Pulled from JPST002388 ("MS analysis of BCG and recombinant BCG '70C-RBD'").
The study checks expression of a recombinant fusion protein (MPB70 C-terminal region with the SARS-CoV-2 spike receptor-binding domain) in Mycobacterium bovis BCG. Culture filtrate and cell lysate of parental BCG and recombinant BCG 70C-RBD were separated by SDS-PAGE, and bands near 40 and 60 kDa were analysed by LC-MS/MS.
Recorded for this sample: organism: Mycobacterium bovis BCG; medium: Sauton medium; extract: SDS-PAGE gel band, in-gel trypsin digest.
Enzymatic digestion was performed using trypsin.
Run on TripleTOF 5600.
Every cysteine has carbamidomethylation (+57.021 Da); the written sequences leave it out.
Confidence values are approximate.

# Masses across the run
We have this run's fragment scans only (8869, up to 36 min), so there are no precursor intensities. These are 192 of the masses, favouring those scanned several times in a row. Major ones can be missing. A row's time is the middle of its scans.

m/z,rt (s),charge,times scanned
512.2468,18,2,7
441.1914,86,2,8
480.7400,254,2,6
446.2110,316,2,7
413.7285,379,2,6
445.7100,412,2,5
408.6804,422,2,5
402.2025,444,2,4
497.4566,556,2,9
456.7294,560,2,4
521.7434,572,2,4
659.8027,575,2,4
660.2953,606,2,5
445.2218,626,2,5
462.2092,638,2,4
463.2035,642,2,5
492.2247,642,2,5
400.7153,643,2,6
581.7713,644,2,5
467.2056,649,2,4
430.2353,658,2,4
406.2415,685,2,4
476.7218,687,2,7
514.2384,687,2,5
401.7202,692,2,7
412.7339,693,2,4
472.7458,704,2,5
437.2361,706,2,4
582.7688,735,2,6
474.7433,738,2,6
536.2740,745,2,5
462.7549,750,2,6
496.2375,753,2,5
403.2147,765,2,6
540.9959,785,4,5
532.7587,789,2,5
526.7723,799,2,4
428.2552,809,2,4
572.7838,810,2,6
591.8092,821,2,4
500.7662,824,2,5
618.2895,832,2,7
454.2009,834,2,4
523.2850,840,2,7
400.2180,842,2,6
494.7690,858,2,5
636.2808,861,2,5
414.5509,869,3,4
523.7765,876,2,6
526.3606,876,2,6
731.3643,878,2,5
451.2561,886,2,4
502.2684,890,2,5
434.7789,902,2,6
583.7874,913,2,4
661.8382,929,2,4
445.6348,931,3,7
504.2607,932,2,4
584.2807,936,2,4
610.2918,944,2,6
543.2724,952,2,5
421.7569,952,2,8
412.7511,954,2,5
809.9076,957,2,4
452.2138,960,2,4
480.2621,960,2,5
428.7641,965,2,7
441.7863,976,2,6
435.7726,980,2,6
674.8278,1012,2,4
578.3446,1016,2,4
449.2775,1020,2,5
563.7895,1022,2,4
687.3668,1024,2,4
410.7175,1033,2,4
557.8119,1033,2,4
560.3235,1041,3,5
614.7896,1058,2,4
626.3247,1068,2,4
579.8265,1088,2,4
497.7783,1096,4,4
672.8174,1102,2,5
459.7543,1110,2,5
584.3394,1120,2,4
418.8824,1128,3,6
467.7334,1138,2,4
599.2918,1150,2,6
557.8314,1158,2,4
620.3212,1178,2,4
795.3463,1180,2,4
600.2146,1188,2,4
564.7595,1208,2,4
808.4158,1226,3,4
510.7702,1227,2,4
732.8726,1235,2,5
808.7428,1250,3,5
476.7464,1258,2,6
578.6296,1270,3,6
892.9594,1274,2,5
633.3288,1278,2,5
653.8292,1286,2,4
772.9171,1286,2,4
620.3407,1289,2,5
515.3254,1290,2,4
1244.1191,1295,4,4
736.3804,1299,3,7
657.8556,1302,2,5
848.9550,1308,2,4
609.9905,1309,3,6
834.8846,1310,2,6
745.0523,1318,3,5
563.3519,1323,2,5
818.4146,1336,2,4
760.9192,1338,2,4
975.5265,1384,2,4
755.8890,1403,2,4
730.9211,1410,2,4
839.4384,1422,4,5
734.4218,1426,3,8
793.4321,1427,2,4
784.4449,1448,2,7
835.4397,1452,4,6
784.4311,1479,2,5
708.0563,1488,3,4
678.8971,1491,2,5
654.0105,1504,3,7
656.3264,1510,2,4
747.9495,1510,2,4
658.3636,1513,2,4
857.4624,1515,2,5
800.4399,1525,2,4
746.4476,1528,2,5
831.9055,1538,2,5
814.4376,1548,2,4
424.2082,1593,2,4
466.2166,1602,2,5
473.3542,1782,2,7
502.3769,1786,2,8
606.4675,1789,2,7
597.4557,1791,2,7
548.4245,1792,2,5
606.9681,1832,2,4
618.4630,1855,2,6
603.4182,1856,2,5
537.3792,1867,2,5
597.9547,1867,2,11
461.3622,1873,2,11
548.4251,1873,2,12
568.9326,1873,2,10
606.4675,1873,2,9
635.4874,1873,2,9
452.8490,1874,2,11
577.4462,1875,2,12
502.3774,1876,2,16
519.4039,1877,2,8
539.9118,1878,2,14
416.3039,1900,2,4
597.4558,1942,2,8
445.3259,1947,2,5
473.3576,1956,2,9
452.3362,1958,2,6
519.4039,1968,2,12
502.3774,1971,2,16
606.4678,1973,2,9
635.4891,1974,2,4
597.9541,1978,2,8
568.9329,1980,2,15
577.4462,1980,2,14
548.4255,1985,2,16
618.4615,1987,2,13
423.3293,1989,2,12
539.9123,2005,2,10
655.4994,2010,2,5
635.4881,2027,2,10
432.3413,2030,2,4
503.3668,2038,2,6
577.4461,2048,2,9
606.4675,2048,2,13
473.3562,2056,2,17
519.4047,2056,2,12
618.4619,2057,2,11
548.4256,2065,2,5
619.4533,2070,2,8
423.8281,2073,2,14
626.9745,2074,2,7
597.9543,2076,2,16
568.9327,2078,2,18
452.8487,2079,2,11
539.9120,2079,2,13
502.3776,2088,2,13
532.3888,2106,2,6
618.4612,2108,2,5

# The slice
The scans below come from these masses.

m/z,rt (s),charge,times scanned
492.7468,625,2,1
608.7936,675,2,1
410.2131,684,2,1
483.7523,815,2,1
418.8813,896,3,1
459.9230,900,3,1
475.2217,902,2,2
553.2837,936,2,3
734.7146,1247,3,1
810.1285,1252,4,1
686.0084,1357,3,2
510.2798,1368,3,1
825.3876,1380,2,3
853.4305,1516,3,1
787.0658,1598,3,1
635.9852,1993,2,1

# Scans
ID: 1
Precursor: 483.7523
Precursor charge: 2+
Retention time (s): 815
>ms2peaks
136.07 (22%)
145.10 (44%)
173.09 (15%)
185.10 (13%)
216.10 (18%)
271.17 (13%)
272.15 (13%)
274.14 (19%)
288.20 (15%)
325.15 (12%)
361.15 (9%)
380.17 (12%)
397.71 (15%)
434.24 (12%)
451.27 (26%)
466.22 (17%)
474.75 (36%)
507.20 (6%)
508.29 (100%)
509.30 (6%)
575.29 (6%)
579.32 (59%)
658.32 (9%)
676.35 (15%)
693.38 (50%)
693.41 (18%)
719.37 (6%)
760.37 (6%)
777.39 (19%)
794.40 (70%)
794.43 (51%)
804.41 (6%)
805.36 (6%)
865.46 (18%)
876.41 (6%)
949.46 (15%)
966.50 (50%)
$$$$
Assignments:
- y2 +LR, 288.20
- y3 +Y, 451.27
- y4 +G, 508.29
- y5 +A, 579.32
- y6 +N, 693.38
- y7 +T, 794.40
- y7^2, 397.71
- y8 +A, 865.46
- b2 +TA, 173.09
- b3 +T, 274.14
- y2-NH3, 271.17
- y3-NH3, 434.24
- y6-NH3, 676.35
- y7-NH3, 777.39
- a2, 145.10
- p-H2O^2, 474.75
- p, 966.50
- Y immonium, 136.07
Best hit: TATNAGYLR
How sure: 99%
Other contenders: none

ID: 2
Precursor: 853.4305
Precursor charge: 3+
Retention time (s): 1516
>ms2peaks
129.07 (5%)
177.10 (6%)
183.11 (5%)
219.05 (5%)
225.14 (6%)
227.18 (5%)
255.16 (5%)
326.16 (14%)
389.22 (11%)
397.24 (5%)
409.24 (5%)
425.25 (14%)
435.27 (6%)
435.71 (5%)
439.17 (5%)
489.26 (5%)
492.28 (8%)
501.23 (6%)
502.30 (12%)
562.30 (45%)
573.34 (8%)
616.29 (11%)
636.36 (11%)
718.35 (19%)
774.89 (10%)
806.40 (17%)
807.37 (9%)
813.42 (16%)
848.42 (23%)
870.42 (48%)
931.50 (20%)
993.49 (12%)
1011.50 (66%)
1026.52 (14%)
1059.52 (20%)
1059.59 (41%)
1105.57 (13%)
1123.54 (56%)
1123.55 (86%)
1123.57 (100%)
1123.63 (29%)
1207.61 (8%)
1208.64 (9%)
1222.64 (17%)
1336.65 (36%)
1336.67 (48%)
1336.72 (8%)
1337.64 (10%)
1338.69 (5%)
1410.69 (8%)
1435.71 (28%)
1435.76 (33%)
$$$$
Assignments:
- y3 +FLR, 435.27
- y7, 870.42
- y7^2, 435.71
- y9 +GV, 1026.52
- y10 +P, 1123.55
- y11 +V, 1222.64
- y17^2, 993.49
- b2 +AG, 129.07
- b4 +LF, 389.22
- b5 +L, 502.30
- b6 +A, 573.34
- b8 +M(+15.99)Q, 848.42
- b9 +Y, 1011.50
- b11 +PV, 1207.61
- b12 +E, 1336.67
- b13 +V, 1435.71
- y10-H2O, 1105.57
- int. M(+15.99)QY, 439.17
Best hit: AGLFLAM(+15.99)QYPVEVPGVSM(+15.99)SNFLR
How sure: 99%
Other contenders: none

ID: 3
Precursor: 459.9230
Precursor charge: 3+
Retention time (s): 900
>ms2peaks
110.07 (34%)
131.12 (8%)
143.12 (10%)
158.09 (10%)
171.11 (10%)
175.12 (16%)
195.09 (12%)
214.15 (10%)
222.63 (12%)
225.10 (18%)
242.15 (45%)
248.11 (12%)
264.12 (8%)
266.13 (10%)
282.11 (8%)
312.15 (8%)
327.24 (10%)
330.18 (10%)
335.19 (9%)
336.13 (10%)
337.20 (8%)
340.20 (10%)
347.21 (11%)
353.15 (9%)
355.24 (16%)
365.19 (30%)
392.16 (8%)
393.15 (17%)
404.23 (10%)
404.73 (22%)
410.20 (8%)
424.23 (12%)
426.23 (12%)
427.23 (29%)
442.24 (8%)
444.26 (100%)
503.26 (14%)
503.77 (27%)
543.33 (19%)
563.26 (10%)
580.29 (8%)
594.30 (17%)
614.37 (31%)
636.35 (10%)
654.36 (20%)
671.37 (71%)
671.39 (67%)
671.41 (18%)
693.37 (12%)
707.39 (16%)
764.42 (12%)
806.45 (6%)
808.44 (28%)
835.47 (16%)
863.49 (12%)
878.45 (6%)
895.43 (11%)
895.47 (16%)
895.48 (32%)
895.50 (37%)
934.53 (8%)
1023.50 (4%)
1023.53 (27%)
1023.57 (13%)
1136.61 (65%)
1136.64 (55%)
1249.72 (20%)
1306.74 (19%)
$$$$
Assignments:
- y1 +R, 175.12
- y3 +TA, 347.21
- y4 +P, 444.26
- y4^2, 222.63
- y5 +V, 543.33
- y6 +A, 614.37
- y7 +G, 671.37
- y8 +H, 808.44
- y8^2, 404.73
- y9 +S, 895.47
- y10 +Q, 1023.53
- y11 +L, 1136.61
- y12 +I, 1249.72
- y13 +G, 1306.74
- b3 +AGI, 242.15
- b4 +L, 355.24
- b7 +QSH, 707.39
- b10 +GAV, 934.53
- y1-NH3, 158.09
- y3-NH3, 330.18
- y4-NH3, 427.23
- y7-NH3, 654.36
- y9-NH3, 878.45
- y10-H2O^2, 503.26
- y10-NH3^2, 503.77
- a3, 214.15
- int. HG, 195.09
- int. SH, 225.10
- int. HGAV, 365.19
- H immonium, 110.07
Best hit: AGILQSHGAVPTAR
How sure: 99%
Other contenders: none

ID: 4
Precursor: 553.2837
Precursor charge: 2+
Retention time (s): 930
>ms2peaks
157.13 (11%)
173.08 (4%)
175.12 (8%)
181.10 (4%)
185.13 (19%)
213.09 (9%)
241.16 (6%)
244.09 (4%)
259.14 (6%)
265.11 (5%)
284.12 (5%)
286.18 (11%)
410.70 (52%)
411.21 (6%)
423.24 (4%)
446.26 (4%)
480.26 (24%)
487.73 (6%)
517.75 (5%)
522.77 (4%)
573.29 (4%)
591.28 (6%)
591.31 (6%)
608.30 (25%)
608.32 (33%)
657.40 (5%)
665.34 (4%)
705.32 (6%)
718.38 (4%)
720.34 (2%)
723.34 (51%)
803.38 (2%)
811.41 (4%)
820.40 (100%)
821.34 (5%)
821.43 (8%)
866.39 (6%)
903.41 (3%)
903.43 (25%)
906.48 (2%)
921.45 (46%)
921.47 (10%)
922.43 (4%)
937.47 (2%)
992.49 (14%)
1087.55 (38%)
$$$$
Assignments:
- y1 +R, 175.12
- y3 +FT, 423.24
- y4 +G, 480.26
- y5 +Q, 608.32
- y6 +D, 723.34
- y7 +P, 820.40
- y7^2, 410.70
- y8 +T, 921.45
- y9 +A, 992.49
- b2 +LA, 185.13
- b3 +T, 286.18
- y2-NH3, 259.14
- y5-NH3, 591.28
- y7-NH3, 803.38
- y8-H2O, 903.43
- y9-H2O^2, 487.73
- b6-H2O, 608.30
- a2, 157.13
- int. PD, 213.09
- int. DQ, 244.09
Best hit: LATPDQGFTR
How sure: 99%
Other contenders: none

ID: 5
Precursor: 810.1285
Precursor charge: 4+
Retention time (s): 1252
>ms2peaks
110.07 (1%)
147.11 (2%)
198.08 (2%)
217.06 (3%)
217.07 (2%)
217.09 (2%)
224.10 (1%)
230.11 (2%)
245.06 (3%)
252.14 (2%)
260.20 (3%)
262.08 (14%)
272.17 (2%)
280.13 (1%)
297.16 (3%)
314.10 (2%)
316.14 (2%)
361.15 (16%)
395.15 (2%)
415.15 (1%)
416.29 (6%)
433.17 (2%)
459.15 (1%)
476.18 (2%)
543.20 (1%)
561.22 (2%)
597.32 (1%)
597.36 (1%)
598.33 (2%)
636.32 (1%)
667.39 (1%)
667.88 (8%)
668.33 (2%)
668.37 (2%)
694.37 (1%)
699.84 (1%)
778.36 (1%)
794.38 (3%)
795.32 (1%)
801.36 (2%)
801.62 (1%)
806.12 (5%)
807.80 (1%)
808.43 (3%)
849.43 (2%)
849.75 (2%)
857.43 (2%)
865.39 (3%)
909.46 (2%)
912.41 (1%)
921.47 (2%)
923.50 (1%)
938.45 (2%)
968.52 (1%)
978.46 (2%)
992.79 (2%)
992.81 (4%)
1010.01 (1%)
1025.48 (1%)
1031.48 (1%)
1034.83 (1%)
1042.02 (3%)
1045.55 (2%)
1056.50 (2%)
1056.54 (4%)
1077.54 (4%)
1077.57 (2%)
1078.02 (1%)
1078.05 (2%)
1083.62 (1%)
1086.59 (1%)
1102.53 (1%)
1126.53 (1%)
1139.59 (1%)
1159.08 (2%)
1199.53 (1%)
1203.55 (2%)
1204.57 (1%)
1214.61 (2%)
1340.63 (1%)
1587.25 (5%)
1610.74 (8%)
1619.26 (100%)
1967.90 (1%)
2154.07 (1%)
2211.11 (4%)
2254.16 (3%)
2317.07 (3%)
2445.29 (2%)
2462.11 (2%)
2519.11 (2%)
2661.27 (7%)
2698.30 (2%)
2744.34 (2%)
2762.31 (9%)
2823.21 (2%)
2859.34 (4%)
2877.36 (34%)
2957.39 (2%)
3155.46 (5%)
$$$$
Assignments:
- y1 +K, 147.11
- y2 +L, 260.20
- y4 +GV, 416.29
- y6 +YD, 694.37
- y7 +N, 808.43
- y8 +T, 909.46
- y9 +F, 1056.54
- y10 +M(+15.99), 1203.55
- y11 +H, 1340.63
- y18^2, 1042.02
- y19 +A, 2154.07
- y19^2, 1077.54
- y20^2 +Y, 1159.08
- y22^3 +TQ, 849.43
- y23 +D, 2661.27
- y24 +T, 2762.31
- y25 +D, 2877.36
- y26^3 +V, 992.81
- b2 +M(+15.99)N, 262.08
- b3 +V, 361.15
- b4 +D, 476.18
- y19-CH4SO^2, 1045.55
- y21-NH3^2, 1214.61
- y24-H2O, 2744.34
- y25-H2O, 2859.34
- b2-NH3, 245.06
- b3-CH4SO, 297.16
- b4-NH3, 459.15
- b16-NH3^2, 912.41
- p^2, 1619.26
Best hit: M(+15.99)NVDTDTQYAFTRPIAGHM(+15.99)FTNYDGVLK
How sure: 99%
Other contenders: none

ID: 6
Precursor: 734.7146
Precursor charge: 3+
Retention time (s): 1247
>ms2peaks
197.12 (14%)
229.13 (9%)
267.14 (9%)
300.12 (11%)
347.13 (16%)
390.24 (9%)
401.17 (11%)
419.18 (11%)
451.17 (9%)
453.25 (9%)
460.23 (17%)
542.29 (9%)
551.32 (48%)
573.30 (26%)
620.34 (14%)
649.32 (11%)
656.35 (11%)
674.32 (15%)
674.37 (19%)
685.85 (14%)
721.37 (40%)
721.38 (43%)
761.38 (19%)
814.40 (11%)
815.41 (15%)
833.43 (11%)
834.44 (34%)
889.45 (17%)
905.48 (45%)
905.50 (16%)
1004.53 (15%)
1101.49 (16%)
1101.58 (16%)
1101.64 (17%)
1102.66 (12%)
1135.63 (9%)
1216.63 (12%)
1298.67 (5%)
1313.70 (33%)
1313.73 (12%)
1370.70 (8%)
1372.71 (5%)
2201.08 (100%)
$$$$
Assignments:
- y7, 721.37
- y8 +I, 834.44
- y9 +A, 905.50
- y9^2, 453.25
- y11 +PV, 1101.64
- y11^2, 551.32
- y12 +D, 1216.63
- y13 +P, 1313.70
- y14 +G, 1370.70
- y14^2, 685.85
- y15^2 +A, 721.38
- y17^2 +TS, 815.41
- b3 +M(+15.99)AQ, 347.13
- b5 +II, 573.30
- b7 +TS, 761.38
- b9 +AG, 889.45
- b6-H2O, 656.35
- b8-H2O, 814.40
Best hit: M(+15.99)AQIITSAGPDPVAITTESVGK
How sure: 90%
Other contenders: none

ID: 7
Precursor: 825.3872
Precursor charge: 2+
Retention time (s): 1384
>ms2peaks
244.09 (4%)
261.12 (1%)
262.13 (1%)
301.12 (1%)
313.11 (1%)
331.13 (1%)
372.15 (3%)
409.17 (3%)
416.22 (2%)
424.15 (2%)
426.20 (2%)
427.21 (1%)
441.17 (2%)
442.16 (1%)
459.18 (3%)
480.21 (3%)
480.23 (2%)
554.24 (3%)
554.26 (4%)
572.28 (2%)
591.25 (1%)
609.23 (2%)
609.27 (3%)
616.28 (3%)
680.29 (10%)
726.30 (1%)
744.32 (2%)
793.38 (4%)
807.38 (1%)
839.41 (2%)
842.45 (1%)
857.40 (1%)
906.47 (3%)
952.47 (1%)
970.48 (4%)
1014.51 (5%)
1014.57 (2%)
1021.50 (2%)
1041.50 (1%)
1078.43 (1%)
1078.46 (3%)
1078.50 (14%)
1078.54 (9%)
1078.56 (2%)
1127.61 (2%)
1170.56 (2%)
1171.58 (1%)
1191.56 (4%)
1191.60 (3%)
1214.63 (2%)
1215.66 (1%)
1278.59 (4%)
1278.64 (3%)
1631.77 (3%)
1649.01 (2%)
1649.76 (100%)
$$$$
Assignments:
- y3 +M(+15.99)DK, 409.17
- y4 +A, 480.21
- y6 +AE, 680.29
- y7 +I, 793.38
- y8 +L, 906.47
- y9 +D, 1021.50
- y10 +G, 1078.50
- y11 +I, 1191.60
- y12 +S, 1278.64
- b3 +AGD, 244.09
- b4 +Q, 372.15
- b5 +S, 459.18
- b8 +IGD, 744.32
- b9 +L, 857.40
- b10 +I, 970.48
- b11 +A, 1041.50
- b12 +E, 1170.56
- y4-CH4SO, 416.22
- y5-H2O, 591.25
- y10-CH4SO, 1014.51
- y12-CH4SO, 1214.63
- b5-H2O, 441.17
- b5-NH3, 442.16
- b6-H2O, 554.26
- b8-H2O, 726.30
- b9-H2O, 839.41
- b10-H2O, 952.47
- p, 1649.76
- int. GDQ, 301.12
- int. DQS-H2O, 313.11
- int. DQS, 331.13
Best hit: AGDQSIGDLIAEAM(+15.99)DK
How sure: 99%
Other contenders: none

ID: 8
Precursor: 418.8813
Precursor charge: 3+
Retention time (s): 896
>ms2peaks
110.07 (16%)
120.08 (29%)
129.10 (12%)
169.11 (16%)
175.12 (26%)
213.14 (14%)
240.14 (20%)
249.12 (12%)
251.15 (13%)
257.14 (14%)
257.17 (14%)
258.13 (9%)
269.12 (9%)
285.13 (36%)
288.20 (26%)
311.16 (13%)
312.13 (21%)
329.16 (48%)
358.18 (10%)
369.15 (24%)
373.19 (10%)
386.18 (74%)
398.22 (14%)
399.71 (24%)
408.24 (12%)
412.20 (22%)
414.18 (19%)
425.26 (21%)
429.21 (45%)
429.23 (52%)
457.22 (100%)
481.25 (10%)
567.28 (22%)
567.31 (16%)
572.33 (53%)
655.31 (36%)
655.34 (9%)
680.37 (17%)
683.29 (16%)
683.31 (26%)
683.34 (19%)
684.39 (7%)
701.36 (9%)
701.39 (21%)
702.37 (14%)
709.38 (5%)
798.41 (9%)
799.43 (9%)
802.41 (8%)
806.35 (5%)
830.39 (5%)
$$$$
Assignments:
- y1 +R, 175.12
- y2 +L, 288.20
- y3 +H, 425.26
- y3^2, 213.14
- y4 +F, 572.33
- y6 +PE, 798.41
- y6^2, 399.71
- b3 +RGD, 329.16
- b4 +G, 386.18
- b5 +A, 457.22
- b7 +PE, 683.31
- b8 +F, 830.39
- y3-NH3, 408.24
- b3-NH3, 312.13
- b4-NH3, 369.15
- int. FH-CO, 257.14
- int. FH, 285.13
- int. FHL, 398.22
- int. EFH, 414.18
- H immonium, 110.07
- F immonium, 120.08
Best hit: RGDGAPEFHLR
How sure: 99%
Other contenders: none

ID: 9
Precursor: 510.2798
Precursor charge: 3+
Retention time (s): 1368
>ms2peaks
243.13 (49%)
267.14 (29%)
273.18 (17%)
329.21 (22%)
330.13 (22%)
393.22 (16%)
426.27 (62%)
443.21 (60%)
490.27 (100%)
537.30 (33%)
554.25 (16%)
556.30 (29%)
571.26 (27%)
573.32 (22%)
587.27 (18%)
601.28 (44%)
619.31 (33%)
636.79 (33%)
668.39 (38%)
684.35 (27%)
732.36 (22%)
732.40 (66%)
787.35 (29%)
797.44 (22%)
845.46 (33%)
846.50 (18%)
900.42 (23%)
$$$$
Assignments:
- y3 +M(+15.99)VK, 393.22
- y4 +P, 490.27
- y5 +E, 619.31
- y6 +L, 732.40
- b2 +LE, 243.13
- b4 +EA, 443.21
- b5 +L, 556.30
- b6 +Q, 684.35
- b7 +I, 797.44
- y4-CH4SO, 426.27
- int. EEA, 330.13
Best hit: LEEALQILEPM(+15.99)VK
How sure: 99%
Other contenders: none

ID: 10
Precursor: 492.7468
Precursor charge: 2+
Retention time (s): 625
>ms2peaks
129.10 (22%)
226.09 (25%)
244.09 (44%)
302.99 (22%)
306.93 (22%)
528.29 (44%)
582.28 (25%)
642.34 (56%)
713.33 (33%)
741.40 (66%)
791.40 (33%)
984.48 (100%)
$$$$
Assignments:
- y5, 528.29
- y6 +N, 642.34
- y7 +V, 741.40
- b2 +DQ, 244.09
- b2-H2O, 226.09
Best hit: DQVNPQAGR
How sure: 90%
Other contenders: none

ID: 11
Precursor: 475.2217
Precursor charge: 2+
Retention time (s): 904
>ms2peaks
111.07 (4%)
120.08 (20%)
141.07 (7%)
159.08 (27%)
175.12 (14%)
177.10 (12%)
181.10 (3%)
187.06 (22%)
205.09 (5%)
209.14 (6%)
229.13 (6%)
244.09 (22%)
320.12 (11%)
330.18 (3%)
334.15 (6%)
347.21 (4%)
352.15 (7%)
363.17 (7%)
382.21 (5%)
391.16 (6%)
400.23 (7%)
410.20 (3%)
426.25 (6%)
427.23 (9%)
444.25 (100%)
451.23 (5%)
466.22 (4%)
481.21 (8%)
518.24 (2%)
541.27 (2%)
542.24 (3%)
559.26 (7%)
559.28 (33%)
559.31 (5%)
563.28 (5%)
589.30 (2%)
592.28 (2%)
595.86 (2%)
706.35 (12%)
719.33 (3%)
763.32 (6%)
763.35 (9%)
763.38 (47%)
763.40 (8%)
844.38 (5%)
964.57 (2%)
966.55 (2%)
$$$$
Assignments:
- y1 +R, 175.12
- y3 +TA, 347.21
- y4 +P, 444.25
- y5 +D, 559.28
- y6 +F, 706.35
- y7 +G, 763.38
- b3 +DAG, 244.09
- b4 +F, 391.16
- y2-NH3, 229.13
- y3-NH3, 330.18
- y4-H2O, 426.25
- y4-NH3, 427.23
- y5-H2O, 541.27
- a2, 159.08
- a4, 363.17
- p-H2O^2, 466.22
- int. GF-CO, 177.10
- int. GF, 205.09
- int. GFD, 320.12
Best hit: DAGFDPTAR
How sure: 99%
Other contenders: none

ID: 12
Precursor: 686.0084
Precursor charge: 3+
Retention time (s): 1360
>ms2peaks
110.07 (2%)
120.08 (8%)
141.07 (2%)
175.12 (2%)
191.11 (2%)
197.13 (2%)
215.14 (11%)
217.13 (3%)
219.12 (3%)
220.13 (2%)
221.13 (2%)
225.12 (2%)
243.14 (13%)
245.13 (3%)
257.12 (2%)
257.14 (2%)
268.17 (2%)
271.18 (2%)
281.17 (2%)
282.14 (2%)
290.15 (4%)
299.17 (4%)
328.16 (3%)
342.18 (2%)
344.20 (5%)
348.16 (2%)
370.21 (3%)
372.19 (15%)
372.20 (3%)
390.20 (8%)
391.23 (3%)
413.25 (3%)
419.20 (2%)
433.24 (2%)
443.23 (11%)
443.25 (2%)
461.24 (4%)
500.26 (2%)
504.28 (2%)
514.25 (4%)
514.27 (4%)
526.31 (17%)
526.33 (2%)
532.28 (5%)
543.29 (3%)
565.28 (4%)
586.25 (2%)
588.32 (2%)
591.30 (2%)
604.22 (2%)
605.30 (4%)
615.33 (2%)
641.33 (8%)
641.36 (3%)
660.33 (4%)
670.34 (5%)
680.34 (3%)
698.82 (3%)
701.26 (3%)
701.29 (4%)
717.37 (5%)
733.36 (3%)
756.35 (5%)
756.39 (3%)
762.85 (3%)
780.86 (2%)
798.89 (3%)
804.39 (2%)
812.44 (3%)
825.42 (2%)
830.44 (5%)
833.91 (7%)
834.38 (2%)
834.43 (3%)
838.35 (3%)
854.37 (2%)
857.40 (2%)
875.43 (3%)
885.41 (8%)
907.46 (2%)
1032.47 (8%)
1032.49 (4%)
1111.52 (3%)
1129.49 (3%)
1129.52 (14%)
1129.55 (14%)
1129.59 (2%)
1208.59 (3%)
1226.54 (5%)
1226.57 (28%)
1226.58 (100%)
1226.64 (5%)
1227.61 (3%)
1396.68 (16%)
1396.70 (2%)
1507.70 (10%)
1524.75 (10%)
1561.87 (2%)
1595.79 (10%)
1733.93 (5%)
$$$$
Assignments:
- y1 +R, 175.12
- y4 +HIT, 526.31
- y5 +D, 641.33
- y7 +ED, 885.41
- y8 +F, 1032.47
- y9 +P, 1129.52
- y10 +P, 1226.58
- y11^2 +L, 670.34
- y12 +G, 1396.68
- y13 +Q, 1524.75
- y14 +A, 1595.79
- y15^2 +A, 833.91
- y16^2 +F, 907.46
- y16^3, 605.30
- b2 +EL, 243.14
- b3 +F, 390.20
- b4 +A, 461.24
- b5 +A, 532.28
- b6 +Q, 660.33
- b7 +G, 717.37
- b8 +L, 830.44
- b15^2, 834.38
- y9-H2O, 1111.52
- y10-H2O, 1208.59
- y13-NH3, 1507.70
- b2-H2O, 225.12
- b3-H2O, 372.19
- b4-H2O, 443.23
- b5-H2O, 514.27
- b8-H2O, 812.44
- a2, 215.14
- a4, 433.24
- a5, 504.28
- p-NH3^3, 680.34
- int. PF-CO, 217.13
- int. PF, 245.13
- int. FAA, 290.15
- int. QGL, 299.17
- int. AAQG, 328.16
- int. AQGL, 370.21
- int. PPFED, 586.25
- H immonium, 110.07
- F immonium, 120.08
Best hit: ELFAAQGLPPFEDDHITR
How sure: 99%
Other contenders: none

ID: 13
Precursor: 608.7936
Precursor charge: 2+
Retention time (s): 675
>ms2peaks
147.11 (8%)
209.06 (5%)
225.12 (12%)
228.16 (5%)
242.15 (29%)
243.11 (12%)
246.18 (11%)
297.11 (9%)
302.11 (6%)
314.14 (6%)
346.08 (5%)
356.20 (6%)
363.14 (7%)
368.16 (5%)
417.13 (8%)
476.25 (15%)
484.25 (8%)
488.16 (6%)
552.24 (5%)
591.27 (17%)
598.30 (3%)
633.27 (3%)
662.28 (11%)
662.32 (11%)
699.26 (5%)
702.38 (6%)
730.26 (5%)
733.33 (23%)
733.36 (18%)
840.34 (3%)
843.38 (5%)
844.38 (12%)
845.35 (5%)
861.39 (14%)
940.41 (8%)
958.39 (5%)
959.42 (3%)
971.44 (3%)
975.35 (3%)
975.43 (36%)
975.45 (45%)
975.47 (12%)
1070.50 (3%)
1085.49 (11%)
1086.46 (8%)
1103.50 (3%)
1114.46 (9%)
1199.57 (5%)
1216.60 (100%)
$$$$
Assignments:
- y1 +K, 147.11
- y2 +V, 246.18
- y5 +DDD, 591.27
- y7 +AA, 733.33
- y8 +Q, 861.39
- y9 +N, 975.43
- y10 +Q, 1103.50
- b2 +IQ, 242.15
- b3 +N, 356.20
- b4 +Q, 484.25
- b10, 1070.50
- y8-H2O, 843.38
- y8-NH3, 844.38
- y9-NH3, 958.39
- y10-H2O, 1085.49
- y10-NH3, 1086.46
- b2-NH3, 225.12
Best hit: IQNQAADDDVK
How sure: 99%
Other contenders: none

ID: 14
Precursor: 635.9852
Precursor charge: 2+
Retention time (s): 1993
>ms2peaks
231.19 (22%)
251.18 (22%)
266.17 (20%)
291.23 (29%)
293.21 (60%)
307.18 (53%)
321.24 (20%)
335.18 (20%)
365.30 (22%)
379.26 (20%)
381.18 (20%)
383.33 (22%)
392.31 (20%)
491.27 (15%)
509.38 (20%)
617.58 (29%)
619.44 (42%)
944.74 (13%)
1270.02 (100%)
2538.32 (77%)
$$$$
Assignments: -
Best hit: not identified

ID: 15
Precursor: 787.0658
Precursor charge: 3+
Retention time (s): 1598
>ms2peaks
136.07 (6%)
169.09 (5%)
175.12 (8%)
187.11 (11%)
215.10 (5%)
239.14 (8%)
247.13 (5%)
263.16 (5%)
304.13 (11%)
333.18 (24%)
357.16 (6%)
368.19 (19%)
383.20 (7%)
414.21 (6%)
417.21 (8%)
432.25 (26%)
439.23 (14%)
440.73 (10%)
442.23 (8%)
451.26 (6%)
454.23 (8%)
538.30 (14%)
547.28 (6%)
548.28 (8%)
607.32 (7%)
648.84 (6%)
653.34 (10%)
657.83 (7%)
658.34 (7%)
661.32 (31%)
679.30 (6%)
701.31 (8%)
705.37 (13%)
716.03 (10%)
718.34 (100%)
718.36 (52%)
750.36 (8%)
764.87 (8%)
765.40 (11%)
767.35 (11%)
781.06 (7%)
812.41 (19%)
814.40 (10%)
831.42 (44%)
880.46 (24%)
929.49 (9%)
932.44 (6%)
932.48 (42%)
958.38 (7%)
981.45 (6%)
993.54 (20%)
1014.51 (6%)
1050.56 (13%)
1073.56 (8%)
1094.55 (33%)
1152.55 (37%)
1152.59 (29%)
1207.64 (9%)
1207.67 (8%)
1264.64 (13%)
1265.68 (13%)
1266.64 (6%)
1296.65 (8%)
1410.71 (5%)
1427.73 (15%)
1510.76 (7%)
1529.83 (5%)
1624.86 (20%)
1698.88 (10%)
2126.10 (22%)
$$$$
Assignments:
- y1 +R, 175.12
- y3 +SA, 333.18
- y4 +V, 432.25
- y5 +D, 547.28
- y6 +N, 661.32
- y7 +G, 718.34
- y8 +I, 831.42
- y9 +T, 932.48
- y10^2 +Y, 548.28
- y11 +G, 1152.55
- b2 +DV, 215.10
- b5 +PAA, 454.23
- b10, 981.45
- b11 +I, 1094.55
- b12 +L, 1207.64
- b13 +G, 1264.64
- b14 +Y, 1427.73
- b17 +TIG, 1698.88
- y7-NH3, 701.31
- y8-NH3, 814.40
- y17-H2O^2, 880.46
- b14-NH3, 1410.71
- b15-H2O, 1510.76
- a2, 187.11
- p-H2O^3, 781.06
- int. PAAQ, 368.19
- Y immonium, 136.07
Best hit: DVPAAQAVDNILGYTIGNDVSAR
How sure: 99%
Other contenders: none

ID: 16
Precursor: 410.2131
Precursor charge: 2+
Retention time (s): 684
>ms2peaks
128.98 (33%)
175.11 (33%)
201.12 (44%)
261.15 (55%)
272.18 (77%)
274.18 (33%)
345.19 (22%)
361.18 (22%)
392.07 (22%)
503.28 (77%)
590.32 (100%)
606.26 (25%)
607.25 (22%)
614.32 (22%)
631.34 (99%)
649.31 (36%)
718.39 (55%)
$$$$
Assignments:
- y2 +VR, 274.18
- y5 +EVE, 631.34
- y6 +S, 718.39
- y5-NH3, 614.32
Best hit: TSEVEVR
How sure: 95%
Other contenders: none

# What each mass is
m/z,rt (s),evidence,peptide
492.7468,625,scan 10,DQVNPQAGR
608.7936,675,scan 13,IQNQAADDDVK
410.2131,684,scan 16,TSEVEVR
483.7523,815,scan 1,TATNAGYLR
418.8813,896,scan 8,RGDGAPEFHLR
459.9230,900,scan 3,AGILQSHGAVPTAR
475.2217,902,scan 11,DAGFDPTAR
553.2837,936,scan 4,LATPDQGFTR
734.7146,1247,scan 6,M(+15.99)AQIITSAGPDPVAITTESVGK
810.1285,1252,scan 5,M(+15.99)NVDTDTQYAFTRPIAGHM(+15.99)FTNYDGVLK
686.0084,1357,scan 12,ELFAAQGLPPFEDDHITR
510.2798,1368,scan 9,LEEALQILEPM(+15.99)VK
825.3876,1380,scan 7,AGDQSIGDLIAEAM(+15.99)DK
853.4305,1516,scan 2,AGLFLAM(+15.99)QYPVEVPGVSM(+15.99)SNFLR
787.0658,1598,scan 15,DVPAAQAVDNILGYTIGNDVSAR
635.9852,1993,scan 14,unlabelled